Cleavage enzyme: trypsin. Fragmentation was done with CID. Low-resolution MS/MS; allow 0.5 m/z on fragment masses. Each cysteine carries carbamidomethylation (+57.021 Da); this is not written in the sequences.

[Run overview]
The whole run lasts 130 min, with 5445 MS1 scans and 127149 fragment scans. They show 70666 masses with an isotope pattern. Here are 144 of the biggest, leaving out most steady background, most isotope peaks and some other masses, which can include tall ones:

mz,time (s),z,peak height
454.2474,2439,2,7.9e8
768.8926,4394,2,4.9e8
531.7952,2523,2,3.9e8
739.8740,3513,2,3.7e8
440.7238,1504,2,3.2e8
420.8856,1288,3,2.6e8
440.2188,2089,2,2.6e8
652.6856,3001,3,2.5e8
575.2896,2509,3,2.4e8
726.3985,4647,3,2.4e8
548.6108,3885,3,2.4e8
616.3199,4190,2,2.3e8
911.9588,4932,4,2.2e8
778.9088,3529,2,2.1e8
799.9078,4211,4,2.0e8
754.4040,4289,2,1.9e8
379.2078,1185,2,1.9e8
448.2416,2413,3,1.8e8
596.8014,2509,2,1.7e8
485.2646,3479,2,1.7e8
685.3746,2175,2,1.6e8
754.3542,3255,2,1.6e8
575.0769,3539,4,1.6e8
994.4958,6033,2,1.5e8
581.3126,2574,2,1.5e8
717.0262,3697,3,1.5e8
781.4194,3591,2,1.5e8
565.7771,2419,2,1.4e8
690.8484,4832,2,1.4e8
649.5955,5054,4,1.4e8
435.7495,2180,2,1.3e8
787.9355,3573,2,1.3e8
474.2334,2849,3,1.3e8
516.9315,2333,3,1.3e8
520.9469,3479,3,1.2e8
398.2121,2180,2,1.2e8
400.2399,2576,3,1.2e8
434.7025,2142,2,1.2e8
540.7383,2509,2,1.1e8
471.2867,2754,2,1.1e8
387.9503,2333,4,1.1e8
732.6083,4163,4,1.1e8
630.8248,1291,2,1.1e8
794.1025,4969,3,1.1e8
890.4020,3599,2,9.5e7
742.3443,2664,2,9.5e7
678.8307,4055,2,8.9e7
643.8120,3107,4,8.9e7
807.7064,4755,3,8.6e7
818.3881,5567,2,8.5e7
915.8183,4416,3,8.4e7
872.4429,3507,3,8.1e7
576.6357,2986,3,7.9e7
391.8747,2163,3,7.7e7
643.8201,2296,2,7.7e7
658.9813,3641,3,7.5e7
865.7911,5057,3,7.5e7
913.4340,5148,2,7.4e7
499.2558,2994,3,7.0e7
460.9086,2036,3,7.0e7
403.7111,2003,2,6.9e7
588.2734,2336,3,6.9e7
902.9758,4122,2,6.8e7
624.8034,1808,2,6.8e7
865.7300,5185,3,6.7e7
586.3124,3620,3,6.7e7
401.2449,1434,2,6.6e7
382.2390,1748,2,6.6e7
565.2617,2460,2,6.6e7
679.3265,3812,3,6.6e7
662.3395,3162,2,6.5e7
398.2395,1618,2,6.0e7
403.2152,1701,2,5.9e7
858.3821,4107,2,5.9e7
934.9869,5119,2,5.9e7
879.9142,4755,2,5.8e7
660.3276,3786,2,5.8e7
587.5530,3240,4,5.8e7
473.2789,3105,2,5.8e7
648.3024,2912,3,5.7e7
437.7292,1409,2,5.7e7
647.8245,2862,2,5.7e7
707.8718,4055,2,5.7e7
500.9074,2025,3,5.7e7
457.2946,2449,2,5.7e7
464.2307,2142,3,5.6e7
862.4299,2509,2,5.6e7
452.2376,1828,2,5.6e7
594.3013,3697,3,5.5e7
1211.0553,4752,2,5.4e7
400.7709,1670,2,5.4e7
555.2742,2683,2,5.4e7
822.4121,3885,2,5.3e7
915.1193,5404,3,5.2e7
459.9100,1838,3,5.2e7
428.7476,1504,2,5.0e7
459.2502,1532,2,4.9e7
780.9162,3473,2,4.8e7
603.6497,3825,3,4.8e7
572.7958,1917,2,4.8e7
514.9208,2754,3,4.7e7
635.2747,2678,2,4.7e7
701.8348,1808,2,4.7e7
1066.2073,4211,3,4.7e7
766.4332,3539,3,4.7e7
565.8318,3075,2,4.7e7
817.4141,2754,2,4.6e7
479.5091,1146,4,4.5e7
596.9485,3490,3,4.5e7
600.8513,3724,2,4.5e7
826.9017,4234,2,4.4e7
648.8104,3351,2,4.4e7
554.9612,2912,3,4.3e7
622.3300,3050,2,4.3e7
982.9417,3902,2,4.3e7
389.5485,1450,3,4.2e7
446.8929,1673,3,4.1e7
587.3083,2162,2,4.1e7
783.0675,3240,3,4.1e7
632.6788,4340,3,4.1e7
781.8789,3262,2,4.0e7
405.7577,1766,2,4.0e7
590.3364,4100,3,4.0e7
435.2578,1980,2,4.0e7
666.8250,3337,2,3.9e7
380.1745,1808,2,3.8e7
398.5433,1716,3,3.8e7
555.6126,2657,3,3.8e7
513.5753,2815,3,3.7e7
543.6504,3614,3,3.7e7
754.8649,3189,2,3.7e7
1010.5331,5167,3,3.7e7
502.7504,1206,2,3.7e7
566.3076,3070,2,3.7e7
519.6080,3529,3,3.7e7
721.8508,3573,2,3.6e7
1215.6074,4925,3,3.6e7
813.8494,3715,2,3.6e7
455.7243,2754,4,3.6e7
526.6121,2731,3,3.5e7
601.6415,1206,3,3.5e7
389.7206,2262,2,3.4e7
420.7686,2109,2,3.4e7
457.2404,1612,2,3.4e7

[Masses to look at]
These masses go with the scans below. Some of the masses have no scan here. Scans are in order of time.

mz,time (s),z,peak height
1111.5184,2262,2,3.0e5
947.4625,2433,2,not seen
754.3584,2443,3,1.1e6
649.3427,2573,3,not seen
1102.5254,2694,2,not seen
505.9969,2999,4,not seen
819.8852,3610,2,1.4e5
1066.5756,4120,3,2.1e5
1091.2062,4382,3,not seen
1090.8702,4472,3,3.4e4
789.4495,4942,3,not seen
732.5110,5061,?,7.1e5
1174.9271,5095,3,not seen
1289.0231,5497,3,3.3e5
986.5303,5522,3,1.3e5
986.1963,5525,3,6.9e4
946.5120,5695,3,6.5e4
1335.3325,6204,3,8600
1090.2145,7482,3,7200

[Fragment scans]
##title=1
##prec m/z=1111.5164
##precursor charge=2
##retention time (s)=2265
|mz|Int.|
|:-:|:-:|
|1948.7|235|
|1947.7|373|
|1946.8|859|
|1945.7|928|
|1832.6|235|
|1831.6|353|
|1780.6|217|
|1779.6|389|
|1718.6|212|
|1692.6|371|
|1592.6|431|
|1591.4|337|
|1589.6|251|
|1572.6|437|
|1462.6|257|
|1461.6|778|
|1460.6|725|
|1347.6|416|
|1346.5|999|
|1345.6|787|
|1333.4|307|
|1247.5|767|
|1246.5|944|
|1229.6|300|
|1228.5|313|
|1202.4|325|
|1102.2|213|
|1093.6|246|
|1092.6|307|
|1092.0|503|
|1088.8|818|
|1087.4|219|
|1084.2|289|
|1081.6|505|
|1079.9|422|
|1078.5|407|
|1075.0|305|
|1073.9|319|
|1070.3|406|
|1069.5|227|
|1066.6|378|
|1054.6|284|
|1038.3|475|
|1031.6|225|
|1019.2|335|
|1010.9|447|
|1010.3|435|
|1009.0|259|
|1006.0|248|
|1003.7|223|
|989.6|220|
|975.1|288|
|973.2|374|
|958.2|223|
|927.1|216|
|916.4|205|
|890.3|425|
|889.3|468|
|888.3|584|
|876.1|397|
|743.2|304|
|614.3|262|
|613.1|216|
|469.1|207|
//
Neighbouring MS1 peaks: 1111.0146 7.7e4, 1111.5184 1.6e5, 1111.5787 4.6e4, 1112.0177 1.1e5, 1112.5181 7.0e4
Putative IDs: {"LAQESTMDVENDKQQLDEK via the M+1 peak": "probable, 90%"}
Peaks accounted for:
m/z 613.1: b6-NH3
m/z 614.3: y5-H2O
m/z 743.2: b7-H2O
m/z 876.1: b8
m/z 888.3: y7
m/z 958.2: b9-NH3
m/z 975.1: b9
m/z 1054.6: y18^2
m/z 1087.4: b10-NH3
m/z 1102.2: parent-H2O^2
m/z 1246.5: y10
m/z 1247.5: y10 isotope
m/z 1333.4: b12
m/z 1345.6: y11
m/z 1460.6: y12
m/z 1461.6: b13
m/z 1462.6: b13 isotope
m/z 1589.6: b14
m/z 1591.4: y13
m/z 1692.6: y14
m/z 1779.6: y15
m/z 1780.6: y15 isotope
m/z 1945.7: b17
m/z 1946.8: b17 isotope

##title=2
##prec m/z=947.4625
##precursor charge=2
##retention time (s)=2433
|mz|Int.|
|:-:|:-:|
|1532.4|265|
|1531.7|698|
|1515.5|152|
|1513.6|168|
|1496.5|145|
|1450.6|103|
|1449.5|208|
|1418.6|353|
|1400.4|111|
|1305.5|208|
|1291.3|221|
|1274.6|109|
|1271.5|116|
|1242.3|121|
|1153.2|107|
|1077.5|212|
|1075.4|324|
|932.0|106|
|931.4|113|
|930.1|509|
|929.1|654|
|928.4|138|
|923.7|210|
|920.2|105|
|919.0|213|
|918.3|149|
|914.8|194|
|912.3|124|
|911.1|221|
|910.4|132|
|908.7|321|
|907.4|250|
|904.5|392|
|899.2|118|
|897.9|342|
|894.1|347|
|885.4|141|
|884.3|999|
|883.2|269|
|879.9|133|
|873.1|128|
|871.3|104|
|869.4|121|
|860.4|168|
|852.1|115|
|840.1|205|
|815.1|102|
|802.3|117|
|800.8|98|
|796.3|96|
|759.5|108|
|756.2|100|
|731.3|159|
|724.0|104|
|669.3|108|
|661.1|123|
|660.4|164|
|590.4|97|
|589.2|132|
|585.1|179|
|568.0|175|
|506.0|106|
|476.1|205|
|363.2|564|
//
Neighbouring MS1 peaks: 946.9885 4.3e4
Putative IDs: {"ATNASGTSEQSEAALISTR": "confident, 99%"}
Peaks accounted for:
m/z 363.2: y3
m/z 476.1: y4
m/z 585.1: b7-H2O
m/z 589.2: y5
m/z 660.4: y6
m/z 731.3: y7
m/z 802.3: b9-NH3
m/z 860.4: y8
m/z 929.1: b10-H2O
m/z 1075.4: y10
m/z 1291.3: y12
m/z 1305.5: b14
m/z 1400.4: b15-H2O
m/z 1418.6: b15
m/z 1449.5: y14
m/z 1450.6: y14 isotope
m/z 1513.6: b16-H2O
m/z 1531.7: b16

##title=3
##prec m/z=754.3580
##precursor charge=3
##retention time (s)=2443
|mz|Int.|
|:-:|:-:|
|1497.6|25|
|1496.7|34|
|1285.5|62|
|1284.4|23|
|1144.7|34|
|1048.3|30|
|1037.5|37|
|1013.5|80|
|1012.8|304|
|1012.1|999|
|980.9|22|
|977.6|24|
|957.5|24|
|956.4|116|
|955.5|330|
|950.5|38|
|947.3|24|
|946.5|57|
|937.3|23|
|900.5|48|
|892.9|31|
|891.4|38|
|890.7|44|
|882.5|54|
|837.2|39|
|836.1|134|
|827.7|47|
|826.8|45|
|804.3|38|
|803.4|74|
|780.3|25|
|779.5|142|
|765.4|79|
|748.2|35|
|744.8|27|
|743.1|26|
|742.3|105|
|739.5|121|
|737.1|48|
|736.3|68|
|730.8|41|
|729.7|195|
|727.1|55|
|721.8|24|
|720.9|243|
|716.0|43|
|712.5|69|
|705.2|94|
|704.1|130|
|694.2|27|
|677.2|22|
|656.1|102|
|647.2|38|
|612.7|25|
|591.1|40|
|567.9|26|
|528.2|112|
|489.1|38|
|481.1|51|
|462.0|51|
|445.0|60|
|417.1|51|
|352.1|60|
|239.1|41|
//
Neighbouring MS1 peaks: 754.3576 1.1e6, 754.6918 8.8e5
Putative IDs: {"THIEQRPDCSSFVIESAER": "confident, 99%"}
Peaks accounted for:
m/z 239.1: b2
m/z 352.1: b3
m/z 481.1: b4
m/z 612.7: b10^2
m/z 656.1: b11^2
m/z 704.1: y6
m/z 720.9: b12-H2O^2 or y18^3
m/z 729.7: b12^2
m/z 765.4: b6
m/z 779.5: b13^2
m/z 803.4: y7
m/z 804.3: y7 isotope
m/z 836.1: b14^2
m/z 900.5: b15^2
m/z 950.5: y8
m/z 955.5: y16^2
m/z 977.6: b8
m/z 1012.1: y17^2
m/z 1037.5: y9
m/z 1496.7: y13
m/z 1497.6: y13 isotope

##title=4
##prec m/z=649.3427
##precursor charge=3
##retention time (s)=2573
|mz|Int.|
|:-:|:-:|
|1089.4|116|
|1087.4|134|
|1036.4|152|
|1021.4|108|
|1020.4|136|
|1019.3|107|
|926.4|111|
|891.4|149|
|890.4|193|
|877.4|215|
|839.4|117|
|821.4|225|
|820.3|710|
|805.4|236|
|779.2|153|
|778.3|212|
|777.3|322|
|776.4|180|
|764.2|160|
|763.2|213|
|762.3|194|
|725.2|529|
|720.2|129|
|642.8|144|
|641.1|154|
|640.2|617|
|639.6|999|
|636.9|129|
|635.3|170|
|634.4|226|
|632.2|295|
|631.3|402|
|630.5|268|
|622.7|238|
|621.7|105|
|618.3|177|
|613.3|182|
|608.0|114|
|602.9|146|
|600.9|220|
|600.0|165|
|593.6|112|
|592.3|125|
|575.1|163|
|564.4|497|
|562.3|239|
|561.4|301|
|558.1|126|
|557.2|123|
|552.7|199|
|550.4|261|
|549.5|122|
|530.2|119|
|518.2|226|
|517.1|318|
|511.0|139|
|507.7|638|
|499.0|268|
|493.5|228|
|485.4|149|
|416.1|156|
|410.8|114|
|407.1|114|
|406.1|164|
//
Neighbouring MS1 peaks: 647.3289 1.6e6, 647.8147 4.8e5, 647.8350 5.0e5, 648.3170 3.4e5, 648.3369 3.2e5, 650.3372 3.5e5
Putative IDs: {"ITAAQHSVTGSAVSKTVCK via the M+1 peak": "possible, 55%", "something else": "possible, 45%"}
Peaks accounted for:
m/z 507.7: y4
m/z 622.7: b6
m/z 720.2: b15^2
m/z 820.3: b17^2

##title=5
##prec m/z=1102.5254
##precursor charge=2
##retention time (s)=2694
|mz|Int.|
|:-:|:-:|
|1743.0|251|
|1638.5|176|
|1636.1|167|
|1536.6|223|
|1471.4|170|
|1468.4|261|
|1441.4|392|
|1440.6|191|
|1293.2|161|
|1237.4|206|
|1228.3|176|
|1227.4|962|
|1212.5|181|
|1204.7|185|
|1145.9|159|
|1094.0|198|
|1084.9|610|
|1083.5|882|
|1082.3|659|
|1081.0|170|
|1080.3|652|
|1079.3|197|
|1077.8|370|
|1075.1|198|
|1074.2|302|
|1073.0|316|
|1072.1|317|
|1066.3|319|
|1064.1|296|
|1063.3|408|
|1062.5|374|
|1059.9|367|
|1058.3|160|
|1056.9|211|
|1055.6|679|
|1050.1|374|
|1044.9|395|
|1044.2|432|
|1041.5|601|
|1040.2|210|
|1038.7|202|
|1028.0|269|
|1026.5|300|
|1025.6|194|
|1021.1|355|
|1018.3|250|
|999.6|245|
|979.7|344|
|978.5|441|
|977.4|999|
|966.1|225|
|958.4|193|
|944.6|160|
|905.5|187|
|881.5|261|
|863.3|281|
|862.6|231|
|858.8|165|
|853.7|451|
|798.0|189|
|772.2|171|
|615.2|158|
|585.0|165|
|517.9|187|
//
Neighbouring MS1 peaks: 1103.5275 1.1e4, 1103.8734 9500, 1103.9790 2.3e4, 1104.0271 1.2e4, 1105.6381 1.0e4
Putative IDs: no reliable match

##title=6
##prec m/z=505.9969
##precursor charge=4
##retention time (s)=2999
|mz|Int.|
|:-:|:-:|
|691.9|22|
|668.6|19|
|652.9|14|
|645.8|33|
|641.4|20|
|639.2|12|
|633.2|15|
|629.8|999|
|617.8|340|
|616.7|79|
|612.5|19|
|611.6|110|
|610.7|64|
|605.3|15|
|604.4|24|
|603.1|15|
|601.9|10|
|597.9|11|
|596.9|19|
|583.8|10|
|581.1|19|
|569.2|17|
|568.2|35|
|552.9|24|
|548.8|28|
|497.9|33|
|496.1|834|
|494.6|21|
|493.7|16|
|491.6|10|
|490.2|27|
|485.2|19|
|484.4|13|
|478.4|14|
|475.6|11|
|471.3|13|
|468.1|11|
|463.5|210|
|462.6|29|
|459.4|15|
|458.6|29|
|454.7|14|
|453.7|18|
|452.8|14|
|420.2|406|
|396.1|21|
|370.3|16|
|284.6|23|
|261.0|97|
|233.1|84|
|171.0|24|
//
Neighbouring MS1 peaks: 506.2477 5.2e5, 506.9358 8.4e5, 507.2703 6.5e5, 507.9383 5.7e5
Putative IDs: {"LHDSN[+0.9840]DGLRSALENTYSK": "unlikely, 25%", "LHDSNDGLRSALENTYSK via the M+1 peak": "unlikely, 20%", "something else": "possible, 55%"}
Peaks accounted for (first sequence):
m/z 233.1: b2-H2O
m/z 284.6: b5^2
m/z 463.5: y8^2
m/z 496.1: b9-H2O^2
m/z 548.8: b10^2
m/z 568.2: b5
m/z 569.2: b5 isotope

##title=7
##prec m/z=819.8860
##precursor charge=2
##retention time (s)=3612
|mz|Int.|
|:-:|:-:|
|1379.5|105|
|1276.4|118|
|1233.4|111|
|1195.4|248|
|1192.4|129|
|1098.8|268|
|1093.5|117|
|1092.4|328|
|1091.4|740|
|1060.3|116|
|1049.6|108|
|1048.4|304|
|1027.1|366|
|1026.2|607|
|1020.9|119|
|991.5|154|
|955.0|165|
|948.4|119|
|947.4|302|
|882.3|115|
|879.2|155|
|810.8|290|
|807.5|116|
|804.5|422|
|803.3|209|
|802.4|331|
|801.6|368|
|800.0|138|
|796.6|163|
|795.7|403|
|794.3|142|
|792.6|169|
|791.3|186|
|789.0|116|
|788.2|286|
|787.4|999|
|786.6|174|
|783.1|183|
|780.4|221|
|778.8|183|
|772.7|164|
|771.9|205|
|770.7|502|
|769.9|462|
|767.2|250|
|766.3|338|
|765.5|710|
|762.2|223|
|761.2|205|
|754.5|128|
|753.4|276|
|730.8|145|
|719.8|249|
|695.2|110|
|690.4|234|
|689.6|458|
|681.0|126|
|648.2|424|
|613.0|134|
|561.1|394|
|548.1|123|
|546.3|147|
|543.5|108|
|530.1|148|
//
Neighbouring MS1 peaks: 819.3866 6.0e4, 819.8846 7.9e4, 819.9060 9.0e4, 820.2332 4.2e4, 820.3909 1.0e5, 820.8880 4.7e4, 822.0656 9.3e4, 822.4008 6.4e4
Putative IDs: {"IFAN[+0.9840]TPDSGCVLGMR": "possible, 50%", "something else": "possible, 50%"}
Peaks accounted for:
m/z 530.1: b5-H2O
m/z 546.3: y10^2
m/z 548.1: b5
m/z 792.6: y7
m/z 810.8: parent-H2O^2
m/z 1091.4: y10
m/z 1092.4: y10 isotope
m/z 1192.4: y11
m/z 1276.4: b12

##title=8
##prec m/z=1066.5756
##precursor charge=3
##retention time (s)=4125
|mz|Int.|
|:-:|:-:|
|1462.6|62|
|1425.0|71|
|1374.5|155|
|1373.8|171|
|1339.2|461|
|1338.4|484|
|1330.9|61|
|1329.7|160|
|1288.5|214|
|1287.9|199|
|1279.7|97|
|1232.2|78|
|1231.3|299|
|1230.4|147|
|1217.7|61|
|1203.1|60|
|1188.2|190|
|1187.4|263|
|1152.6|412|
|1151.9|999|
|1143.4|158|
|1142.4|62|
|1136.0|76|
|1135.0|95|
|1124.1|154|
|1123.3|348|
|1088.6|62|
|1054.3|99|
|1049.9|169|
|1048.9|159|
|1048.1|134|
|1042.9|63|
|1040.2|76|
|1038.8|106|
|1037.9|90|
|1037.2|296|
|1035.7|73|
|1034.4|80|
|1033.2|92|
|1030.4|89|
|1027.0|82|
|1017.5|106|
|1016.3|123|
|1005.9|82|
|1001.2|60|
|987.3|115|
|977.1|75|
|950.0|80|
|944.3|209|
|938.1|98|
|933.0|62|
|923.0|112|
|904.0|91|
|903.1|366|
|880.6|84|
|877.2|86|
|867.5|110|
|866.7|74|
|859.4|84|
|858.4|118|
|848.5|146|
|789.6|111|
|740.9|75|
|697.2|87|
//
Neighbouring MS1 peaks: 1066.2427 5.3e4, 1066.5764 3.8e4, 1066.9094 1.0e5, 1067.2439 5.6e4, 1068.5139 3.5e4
Putative IDs: {"YSVTATNSAGTATENLSVIVLEKPGPPVGPVK via the M+1 peak": "likely, 80%", "something else": "unlikely, 20%"}
Peaks accounted for:
m/z 867.5: a9
m/z 950.0: y29^3
m/z 1037.2: y20^2
m/z 1123.3: y22^2
m/z 1151.9: y23^2
m/z 1187.4: y24^2
m/z 1217.7: y12
m/z 1287.9: y26^2
m/z 1338.4: y27^2
m/z 1373.8: y28^2

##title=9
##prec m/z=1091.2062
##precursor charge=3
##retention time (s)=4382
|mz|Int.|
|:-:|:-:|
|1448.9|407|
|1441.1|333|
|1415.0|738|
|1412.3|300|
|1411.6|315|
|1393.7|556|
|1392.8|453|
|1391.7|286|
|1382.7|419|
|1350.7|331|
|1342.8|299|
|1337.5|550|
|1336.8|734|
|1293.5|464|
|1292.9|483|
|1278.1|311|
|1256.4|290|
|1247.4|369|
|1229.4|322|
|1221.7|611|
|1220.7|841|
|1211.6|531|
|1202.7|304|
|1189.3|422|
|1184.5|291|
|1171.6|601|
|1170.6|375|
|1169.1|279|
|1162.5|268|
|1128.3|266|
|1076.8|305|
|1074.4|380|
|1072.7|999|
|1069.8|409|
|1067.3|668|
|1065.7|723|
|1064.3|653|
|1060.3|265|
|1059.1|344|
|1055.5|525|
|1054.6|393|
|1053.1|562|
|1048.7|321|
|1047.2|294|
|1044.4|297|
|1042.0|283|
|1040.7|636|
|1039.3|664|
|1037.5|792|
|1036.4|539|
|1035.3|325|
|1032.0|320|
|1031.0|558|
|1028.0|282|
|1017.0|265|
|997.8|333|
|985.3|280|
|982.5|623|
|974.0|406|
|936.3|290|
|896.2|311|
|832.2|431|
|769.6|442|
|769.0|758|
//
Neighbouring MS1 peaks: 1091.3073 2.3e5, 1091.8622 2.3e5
Putative IDs: {"LNDHFPLVVWQTGSGTQTNMNVNEVISNR via the M+1 peak": "unlikely, 20%", "LNDHFPLVVWQTGSGTQTNMNVN[+0.9840]EVISNR": "unlikely, 10%", "LNDHFPLVVWQTGSGTQTN[+0.9840]MNVNEVISNR": "unlikely, 5%", "something else": "likely, 65%"}
Peaks accounted for (first sequence):
m/z 936.3: b8
m/z 1044.4: y9
m/z 1048.7: b19^2
m/z 1162.5: b21-H2O^2 or b21-NH3^2
m/z 1220.7: b22^2
m/z 1391.7: b25^2

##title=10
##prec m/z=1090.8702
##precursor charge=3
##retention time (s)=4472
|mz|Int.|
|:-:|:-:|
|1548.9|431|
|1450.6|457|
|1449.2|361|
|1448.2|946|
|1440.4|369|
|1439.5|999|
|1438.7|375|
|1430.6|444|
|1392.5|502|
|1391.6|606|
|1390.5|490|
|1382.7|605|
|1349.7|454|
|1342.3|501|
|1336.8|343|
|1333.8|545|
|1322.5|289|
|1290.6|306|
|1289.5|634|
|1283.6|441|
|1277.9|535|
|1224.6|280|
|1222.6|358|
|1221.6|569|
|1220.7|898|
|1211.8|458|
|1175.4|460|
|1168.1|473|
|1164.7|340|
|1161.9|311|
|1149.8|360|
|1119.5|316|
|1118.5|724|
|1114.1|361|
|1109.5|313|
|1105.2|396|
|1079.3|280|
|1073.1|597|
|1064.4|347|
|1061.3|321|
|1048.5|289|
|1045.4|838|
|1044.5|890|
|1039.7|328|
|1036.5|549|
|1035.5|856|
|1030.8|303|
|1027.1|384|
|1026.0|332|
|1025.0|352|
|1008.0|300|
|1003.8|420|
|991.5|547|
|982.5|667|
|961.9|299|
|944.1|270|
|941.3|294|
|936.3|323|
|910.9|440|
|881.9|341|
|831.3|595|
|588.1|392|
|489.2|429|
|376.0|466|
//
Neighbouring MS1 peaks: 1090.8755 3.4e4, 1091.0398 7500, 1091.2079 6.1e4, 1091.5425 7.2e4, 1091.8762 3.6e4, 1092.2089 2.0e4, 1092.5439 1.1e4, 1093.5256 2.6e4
Putative IDs: {"LNDHFPLVVWQTGSGTQTNMNVNEVISNR": "confident, 99%"}
Peaks accounted for:
m/z 376.0: y3
m/z 489.2: y4
m/z 831.3: y7
m/z 910.9: y17^2
m/z 936.3: b8
m/z 941.3: b17^2
m/z 961.9: y18^2
m/z 991.5: b18^2
m/z 1035.5: b9
m/z 1036.5: b9 isotope
m/z 1044.5: y9
m/z 1048.5: b19^2
m/z 1114.1: b20^2
m/z 1118.5: y20^2
m/z 1168.1: y21^2
m/z 1175.4: y10
m/z 1220.7: b22^2
m/z 1289.5: y11
m/z 1290.6: y11 isotope
m/z 1322.5: y24^2
m/z 1342.3: b24^2
m/z 1349.7: b11
m/z 1390.5: y12
m/z 1391.6: b25^2
m/z 1448.2: b26^2
m/z 1450.6: b12
m/z 1548.9: b28^2

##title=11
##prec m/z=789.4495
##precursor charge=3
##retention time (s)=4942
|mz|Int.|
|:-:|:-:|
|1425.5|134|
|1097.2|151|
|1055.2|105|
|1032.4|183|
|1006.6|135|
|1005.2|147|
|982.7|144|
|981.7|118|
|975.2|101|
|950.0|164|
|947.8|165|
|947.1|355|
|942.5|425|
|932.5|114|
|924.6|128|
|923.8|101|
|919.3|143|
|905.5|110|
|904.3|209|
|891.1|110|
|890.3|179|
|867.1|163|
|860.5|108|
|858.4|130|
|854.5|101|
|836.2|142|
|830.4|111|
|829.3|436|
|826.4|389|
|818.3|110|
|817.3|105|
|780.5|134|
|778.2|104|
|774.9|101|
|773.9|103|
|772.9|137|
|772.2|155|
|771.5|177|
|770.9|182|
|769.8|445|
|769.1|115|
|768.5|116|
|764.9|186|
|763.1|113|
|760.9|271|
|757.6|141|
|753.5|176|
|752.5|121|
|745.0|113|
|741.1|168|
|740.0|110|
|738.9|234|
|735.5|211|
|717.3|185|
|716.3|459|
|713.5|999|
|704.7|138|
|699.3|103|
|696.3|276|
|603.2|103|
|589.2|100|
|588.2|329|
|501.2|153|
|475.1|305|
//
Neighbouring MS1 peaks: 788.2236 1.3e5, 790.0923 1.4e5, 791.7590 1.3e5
Putative IDs: none found

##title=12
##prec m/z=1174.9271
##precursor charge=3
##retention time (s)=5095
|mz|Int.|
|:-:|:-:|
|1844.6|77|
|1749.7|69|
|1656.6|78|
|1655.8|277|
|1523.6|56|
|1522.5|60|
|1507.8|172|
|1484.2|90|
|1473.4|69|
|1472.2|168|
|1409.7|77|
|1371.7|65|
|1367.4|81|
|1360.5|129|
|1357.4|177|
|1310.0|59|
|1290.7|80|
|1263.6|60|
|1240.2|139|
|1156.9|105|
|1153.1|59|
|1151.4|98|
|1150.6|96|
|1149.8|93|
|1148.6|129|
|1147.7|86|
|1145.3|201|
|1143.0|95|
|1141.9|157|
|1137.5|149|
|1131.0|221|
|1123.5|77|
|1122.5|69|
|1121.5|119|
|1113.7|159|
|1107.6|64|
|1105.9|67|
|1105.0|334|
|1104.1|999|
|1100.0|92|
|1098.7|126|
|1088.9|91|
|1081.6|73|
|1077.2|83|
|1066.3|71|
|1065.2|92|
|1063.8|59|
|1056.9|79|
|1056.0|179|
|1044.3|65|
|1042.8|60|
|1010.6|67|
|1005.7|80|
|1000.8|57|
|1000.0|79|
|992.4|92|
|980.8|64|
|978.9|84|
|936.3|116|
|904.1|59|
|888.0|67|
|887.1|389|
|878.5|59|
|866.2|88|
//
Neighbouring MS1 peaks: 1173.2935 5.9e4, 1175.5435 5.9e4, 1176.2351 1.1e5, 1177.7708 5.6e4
Putative IDs: {"VLPAQATEYAFAFIQ[+0.9840]VPQDEDARTDAVDSVVR": "unlikely, 35%", "VLPAQATEYAFAFIQVPQ[+0.9840]DEDARTDAVDSVVR": "unlikely, 5%", "something else": "possible, 60%"}
Peaks accounted for (first sequence):
m/z 887.1: y16^2
m/z 936.3: y17^2
m/z 1104.1: y30^3
m/z 1131.0: y20^2
m/z 1141.9: y31^3
m/z 1240.2: y22^2
m/z 1357.4: y24^2
m/z 1409.7: b13
m/z 1472.2: y26^2
m/z 1507.8: y27^2
m/z 1655.8: y30^2

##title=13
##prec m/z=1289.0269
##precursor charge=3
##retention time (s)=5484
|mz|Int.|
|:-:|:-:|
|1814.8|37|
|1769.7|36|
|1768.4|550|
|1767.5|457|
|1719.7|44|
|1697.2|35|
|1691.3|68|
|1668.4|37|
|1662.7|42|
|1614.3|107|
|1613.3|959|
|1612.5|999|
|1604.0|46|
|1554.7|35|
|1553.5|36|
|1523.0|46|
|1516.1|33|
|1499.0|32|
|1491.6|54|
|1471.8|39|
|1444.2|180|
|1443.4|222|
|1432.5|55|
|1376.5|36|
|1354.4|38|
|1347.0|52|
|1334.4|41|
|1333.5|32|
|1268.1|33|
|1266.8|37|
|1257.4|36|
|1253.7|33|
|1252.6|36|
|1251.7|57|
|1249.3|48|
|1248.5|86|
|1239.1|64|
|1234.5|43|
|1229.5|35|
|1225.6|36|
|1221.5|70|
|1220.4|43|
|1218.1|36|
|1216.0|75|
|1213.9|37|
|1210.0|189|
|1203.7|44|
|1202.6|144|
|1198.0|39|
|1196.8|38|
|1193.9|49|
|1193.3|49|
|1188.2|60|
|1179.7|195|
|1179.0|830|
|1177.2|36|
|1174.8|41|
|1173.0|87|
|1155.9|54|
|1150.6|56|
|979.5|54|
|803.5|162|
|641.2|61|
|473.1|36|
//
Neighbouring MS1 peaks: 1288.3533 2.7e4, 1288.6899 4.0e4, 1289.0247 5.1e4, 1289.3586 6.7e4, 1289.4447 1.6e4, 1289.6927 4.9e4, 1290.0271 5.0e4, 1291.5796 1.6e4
Putative IDs: {"TSAAPGGVPLQPQDLEFTKLPNGLVIASLEN[+0.9840]YAPLSR": "unlikely, 35%", "TSAAPGGVPLQPQDLEFTKLPNGLVIASLENYAPLSR via the M+1 peak": "unlikely, 25%", "TSAAPGGVPLQPQDLEFTKLPN[+0.9840]GLVIASLENYAPLSR": "unlikely, 15%", "something else": "unlikely, 25%"}
Peaks accounted for (first sequence):
m/z 641.2: b8
m/z 979.5: b11
m/z 1150.6: y10
m/z 1173.0: y33-H2O^3
m/z 1179.0: y33^3
m/z 1202.6: y34^3
m/z 1221.5: y11
m/z 1443.4: y26^2
m/z 1612.5: y29^2
m/z 1697.2: b33^2
m/z 1768.4: y33^2
m/z 1814.8: y17

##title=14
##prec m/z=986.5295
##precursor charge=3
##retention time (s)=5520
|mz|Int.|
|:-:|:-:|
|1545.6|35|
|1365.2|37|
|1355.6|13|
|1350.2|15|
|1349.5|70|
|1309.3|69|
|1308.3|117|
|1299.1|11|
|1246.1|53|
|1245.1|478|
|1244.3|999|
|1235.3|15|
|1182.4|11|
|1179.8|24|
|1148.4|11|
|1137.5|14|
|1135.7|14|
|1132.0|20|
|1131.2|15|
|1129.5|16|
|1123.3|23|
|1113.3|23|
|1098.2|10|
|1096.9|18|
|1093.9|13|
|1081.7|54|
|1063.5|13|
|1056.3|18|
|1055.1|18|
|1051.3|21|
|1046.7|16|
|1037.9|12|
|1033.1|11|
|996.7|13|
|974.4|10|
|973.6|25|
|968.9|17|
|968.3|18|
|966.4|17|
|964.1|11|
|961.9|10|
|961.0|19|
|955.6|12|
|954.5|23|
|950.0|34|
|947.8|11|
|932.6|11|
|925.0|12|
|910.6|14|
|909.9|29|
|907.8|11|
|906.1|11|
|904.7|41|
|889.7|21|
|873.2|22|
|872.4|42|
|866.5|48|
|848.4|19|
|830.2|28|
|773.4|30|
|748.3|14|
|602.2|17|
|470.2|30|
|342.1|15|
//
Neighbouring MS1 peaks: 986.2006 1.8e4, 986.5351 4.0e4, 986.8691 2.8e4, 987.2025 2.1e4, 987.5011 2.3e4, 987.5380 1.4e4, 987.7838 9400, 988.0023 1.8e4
Putative IDs: {"DLLQPEVAVALLEAQAGTGHIIDPATSAR via the M+1 peak": "probable, 90%"}
Peaks accounted for:
m/z 470.2: b4
m/z 866.5: b8
m/z 1081.7: y22^2
m/z 1244.3: y25^2
m/z 1308.3: y26^2
m/z 1365.2: y27^2

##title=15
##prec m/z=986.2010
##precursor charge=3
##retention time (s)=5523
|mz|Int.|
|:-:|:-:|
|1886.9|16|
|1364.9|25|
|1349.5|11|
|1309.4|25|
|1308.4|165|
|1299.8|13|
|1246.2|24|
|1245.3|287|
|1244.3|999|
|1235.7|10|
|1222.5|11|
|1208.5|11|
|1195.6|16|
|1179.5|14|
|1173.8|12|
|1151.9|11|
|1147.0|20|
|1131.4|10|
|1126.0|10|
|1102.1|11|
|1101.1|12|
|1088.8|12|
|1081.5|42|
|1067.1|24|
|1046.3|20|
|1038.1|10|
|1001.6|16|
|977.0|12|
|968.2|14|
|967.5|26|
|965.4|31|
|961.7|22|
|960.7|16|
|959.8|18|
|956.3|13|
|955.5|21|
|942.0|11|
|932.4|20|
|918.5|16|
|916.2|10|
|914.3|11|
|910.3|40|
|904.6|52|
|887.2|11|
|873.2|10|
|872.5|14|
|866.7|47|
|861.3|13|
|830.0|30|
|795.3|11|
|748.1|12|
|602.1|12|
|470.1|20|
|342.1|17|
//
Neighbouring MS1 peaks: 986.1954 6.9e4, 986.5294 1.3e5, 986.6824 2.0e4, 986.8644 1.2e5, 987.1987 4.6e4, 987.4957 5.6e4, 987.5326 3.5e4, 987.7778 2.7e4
Putative IDs: {"DLLQPEVAVALLEAQAGTGHIIDPATSAR": "probable, 90%"}
Peaks accounted for:
m/z 830.0: y25^3
m/z 904.6: y18^2
m/z 965.4: b9
m/z 1081.5: y22^2
m/z 1244.3: y25^2
m/z 1308.4: y26^2
m/z 1364.9: y27^2

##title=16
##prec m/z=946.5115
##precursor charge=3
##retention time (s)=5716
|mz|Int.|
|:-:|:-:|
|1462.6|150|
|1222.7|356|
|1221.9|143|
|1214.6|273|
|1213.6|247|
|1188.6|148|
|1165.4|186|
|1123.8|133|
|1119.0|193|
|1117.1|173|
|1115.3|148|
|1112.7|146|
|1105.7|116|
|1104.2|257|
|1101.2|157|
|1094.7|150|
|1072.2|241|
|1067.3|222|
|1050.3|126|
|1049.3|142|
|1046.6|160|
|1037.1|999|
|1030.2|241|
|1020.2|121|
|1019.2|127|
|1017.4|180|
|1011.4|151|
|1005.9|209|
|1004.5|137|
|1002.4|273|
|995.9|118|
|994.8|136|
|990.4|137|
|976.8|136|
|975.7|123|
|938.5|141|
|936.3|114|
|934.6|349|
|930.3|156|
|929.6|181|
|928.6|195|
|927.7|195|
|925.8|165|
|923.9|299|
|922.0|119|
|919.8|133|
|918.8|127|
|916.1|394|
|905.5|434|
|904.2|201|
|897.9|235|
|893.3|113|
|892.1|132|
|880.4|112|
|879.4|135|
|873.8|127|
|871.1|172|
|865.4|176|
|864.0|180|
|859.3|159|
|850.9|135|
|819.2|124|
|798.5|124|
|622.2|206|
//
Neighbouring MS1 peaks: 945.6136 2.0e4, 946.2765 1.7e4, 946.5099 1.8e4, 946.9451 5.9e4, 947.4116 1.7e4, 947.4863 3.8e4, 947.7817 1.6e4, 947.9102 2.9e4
Putative IDs: no peptide assigned

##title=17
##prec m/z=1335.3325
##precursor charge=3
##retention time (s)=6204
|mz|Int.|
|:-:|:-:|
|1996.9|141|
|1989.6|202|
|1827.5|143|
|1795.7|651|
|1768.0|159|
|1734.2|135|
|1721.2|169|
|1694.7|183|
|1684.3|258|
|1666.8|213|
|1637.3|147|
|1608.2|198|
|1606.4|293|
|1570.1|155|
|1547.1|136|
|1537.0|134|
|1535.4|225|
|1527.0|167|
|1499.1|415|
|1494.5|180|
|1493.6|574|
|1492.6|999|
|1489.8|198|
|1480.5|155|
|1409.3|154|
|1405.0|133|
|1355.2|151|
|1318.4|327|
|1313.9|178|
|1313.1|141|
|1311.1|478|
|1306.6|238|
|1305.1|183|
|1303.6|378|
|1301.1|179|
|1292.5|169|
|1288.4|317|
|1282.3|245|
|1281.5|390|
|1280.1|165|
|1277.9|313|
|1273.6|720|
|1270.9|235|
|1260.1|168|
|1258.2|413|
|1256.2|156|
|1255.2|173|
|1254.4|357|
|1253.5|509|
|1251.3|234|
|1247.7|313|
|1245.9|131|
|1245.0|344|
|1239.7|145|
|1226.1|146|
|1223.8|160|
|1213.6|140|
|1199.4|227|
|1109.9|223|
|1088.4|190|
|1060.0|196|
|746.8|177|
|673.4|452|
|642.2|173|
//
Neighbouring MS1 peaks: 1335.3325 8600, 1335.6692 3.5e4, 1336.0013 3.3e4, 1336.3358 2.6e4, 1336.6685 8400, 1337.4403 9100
Putative IDs: {"LESLTDASSPVSVLVWTTQPWTIPANQAICYMPEAK": "possible, 60%", "something else": "possible, 40%"}
Peaks accounted for:
m/z 746.8: y13^2
m/z 1060.0: y18^2
m/z 1109.9: y19^2
m/z 1247.7: b23-H2O^2
m/z 1253.5: y21^2
m/z 1303.6: y22^2
m/z 1305.1: b24^2
m/z 1306.6: y11-H2O
m/z 1409.3: y24^2
m/z 1492.6: y13
m/z 1493.6: y13 isotope
m/z 1666.8: b16-H2O
m/z 1768.0: b17-H2O

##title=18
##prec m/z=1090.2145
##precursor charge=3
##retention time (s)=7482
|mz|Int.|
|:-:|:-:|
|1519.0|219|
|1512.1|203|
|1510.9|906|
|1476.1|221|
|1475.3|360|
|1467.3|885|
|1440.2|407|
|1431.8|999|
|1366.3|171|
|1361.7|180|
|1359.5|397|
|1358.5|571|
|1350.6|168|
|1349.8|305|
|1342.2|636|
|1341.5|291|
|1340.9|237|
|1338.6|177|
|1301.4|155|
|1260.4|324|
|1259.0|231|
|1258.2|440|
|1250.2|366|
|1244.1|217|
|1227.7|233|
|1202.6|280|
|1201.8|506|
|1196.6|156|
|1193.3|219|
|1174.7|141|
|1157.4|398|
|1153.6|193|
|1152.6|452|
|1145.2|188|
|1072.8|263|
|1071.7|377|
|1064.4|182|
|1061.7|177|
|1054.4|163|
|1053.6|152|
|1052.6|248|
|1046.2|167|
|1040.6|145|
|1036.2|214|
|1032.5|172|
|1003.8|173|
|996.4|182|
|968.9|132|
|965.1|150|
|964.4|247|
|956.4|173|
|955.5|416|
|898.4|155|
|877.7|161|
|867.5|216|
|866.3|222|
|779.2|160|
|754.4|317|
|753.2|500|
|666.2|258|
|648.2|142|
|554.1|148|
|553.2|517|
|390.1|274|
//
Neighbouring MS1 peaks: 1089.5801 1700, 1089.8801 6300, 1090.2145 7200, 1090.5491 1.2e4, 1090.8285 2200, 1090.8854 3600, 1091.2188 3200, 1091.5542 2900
Putative IDs: {"M[+15.9949]TQIMFETFNVPAMYVAIQAVLSLYASGR via the M+1 peak": "likely, 75%", "M[+15.9949]TQ[+0.9840]IMFETFNVPAMYVAIQAVLSLYASGR": "unlikely, 5%", "MTQ[+0.9840]IM[+15.9949]FETFNVPAMYVAIQAVLSLYASGR": "unlikely, 5%", "something else": "unlikely, 15%"}
Peaks accounted for (first sequence):
m/z 390.1: y4
m/z 553.2: y5
m/z 554.1: y5 isotope
m/z 648.2: y6-H2O
m/z 666.2: y6
m/z 753.2: y7
m/z 754.4: y7 isotope
m/z 866.3: y8
m/z 955.5: y18^2
m/z 1052.6: b18^2
m/z 1201.8: b21^2
m/z 1258.2: b22^2
m/z 1301.4: b23^2
m/z 1341.5: b11-NH3
m/z 1358.5: b11
m/z 1359.5: b11 isotope
m/z 1440.2: b25^2
m/z 1475.3: b26^2
m/z 1519.0: b27^2

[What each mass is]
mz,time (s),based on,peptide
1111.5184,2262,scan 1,LAQESTMDVENDKQQLDEK via the M+1 peak
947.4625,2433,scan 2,ATNASGTSEQSEAALISTR
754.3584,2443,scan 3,THIEQRPDCSSFVIESAER
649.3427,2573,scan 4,ITAAQHSVTGSAVSKTVCK via the M+1 peak (uncertain)
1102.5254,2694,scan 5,not assigned
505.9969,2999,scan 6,LHDSN[+0.9840]DGLRSALENTYSK (only a guess)
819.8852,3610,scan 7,IFAN[+0.9840]TPDSGCVLGMR (only a guess)
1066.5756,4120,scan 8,YSVTATNSAGTATENLSVIVLEKPGPPVGPVK via the M+1 peak (uncertain)
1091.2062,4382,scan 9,LNDHFPLVVWQTGSGTQTNMNVNEVISNR via the M+1 peak (only a guess)
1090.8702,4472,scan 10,LNDHFPLVVWQTGSGTQTNMNVNEVISNR
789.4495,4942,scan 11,not assigned
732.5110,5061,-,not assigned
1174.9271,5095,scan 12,VLPAQATEYAFAFIQ[+0.9840]VPQDEDARTDAVDSVVR (only a guess)
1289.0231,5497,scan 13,TSAAPGGVPLQPQDLEFTKLPNGLVIASLEN[+0.9840]YAPLSR (only a guess)
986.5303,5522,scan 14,DLLQPEVAVALLEAQAGTGHIIDPATSAR via the M+1 peak
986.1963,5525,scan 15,DLLQPEVAVALLEAQAGTGHIIDPATSAR
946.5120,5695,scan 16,not assigned
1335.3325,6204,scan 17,LESLTDASSPVSVLVWTTQPWTIPANQAICYMPEAK (uncertain)
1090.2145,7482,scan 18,M[+15.9949]TQIMFETFNVPAMYVAIQAVLSLYASGR via the M+1 peak (modification uncertain)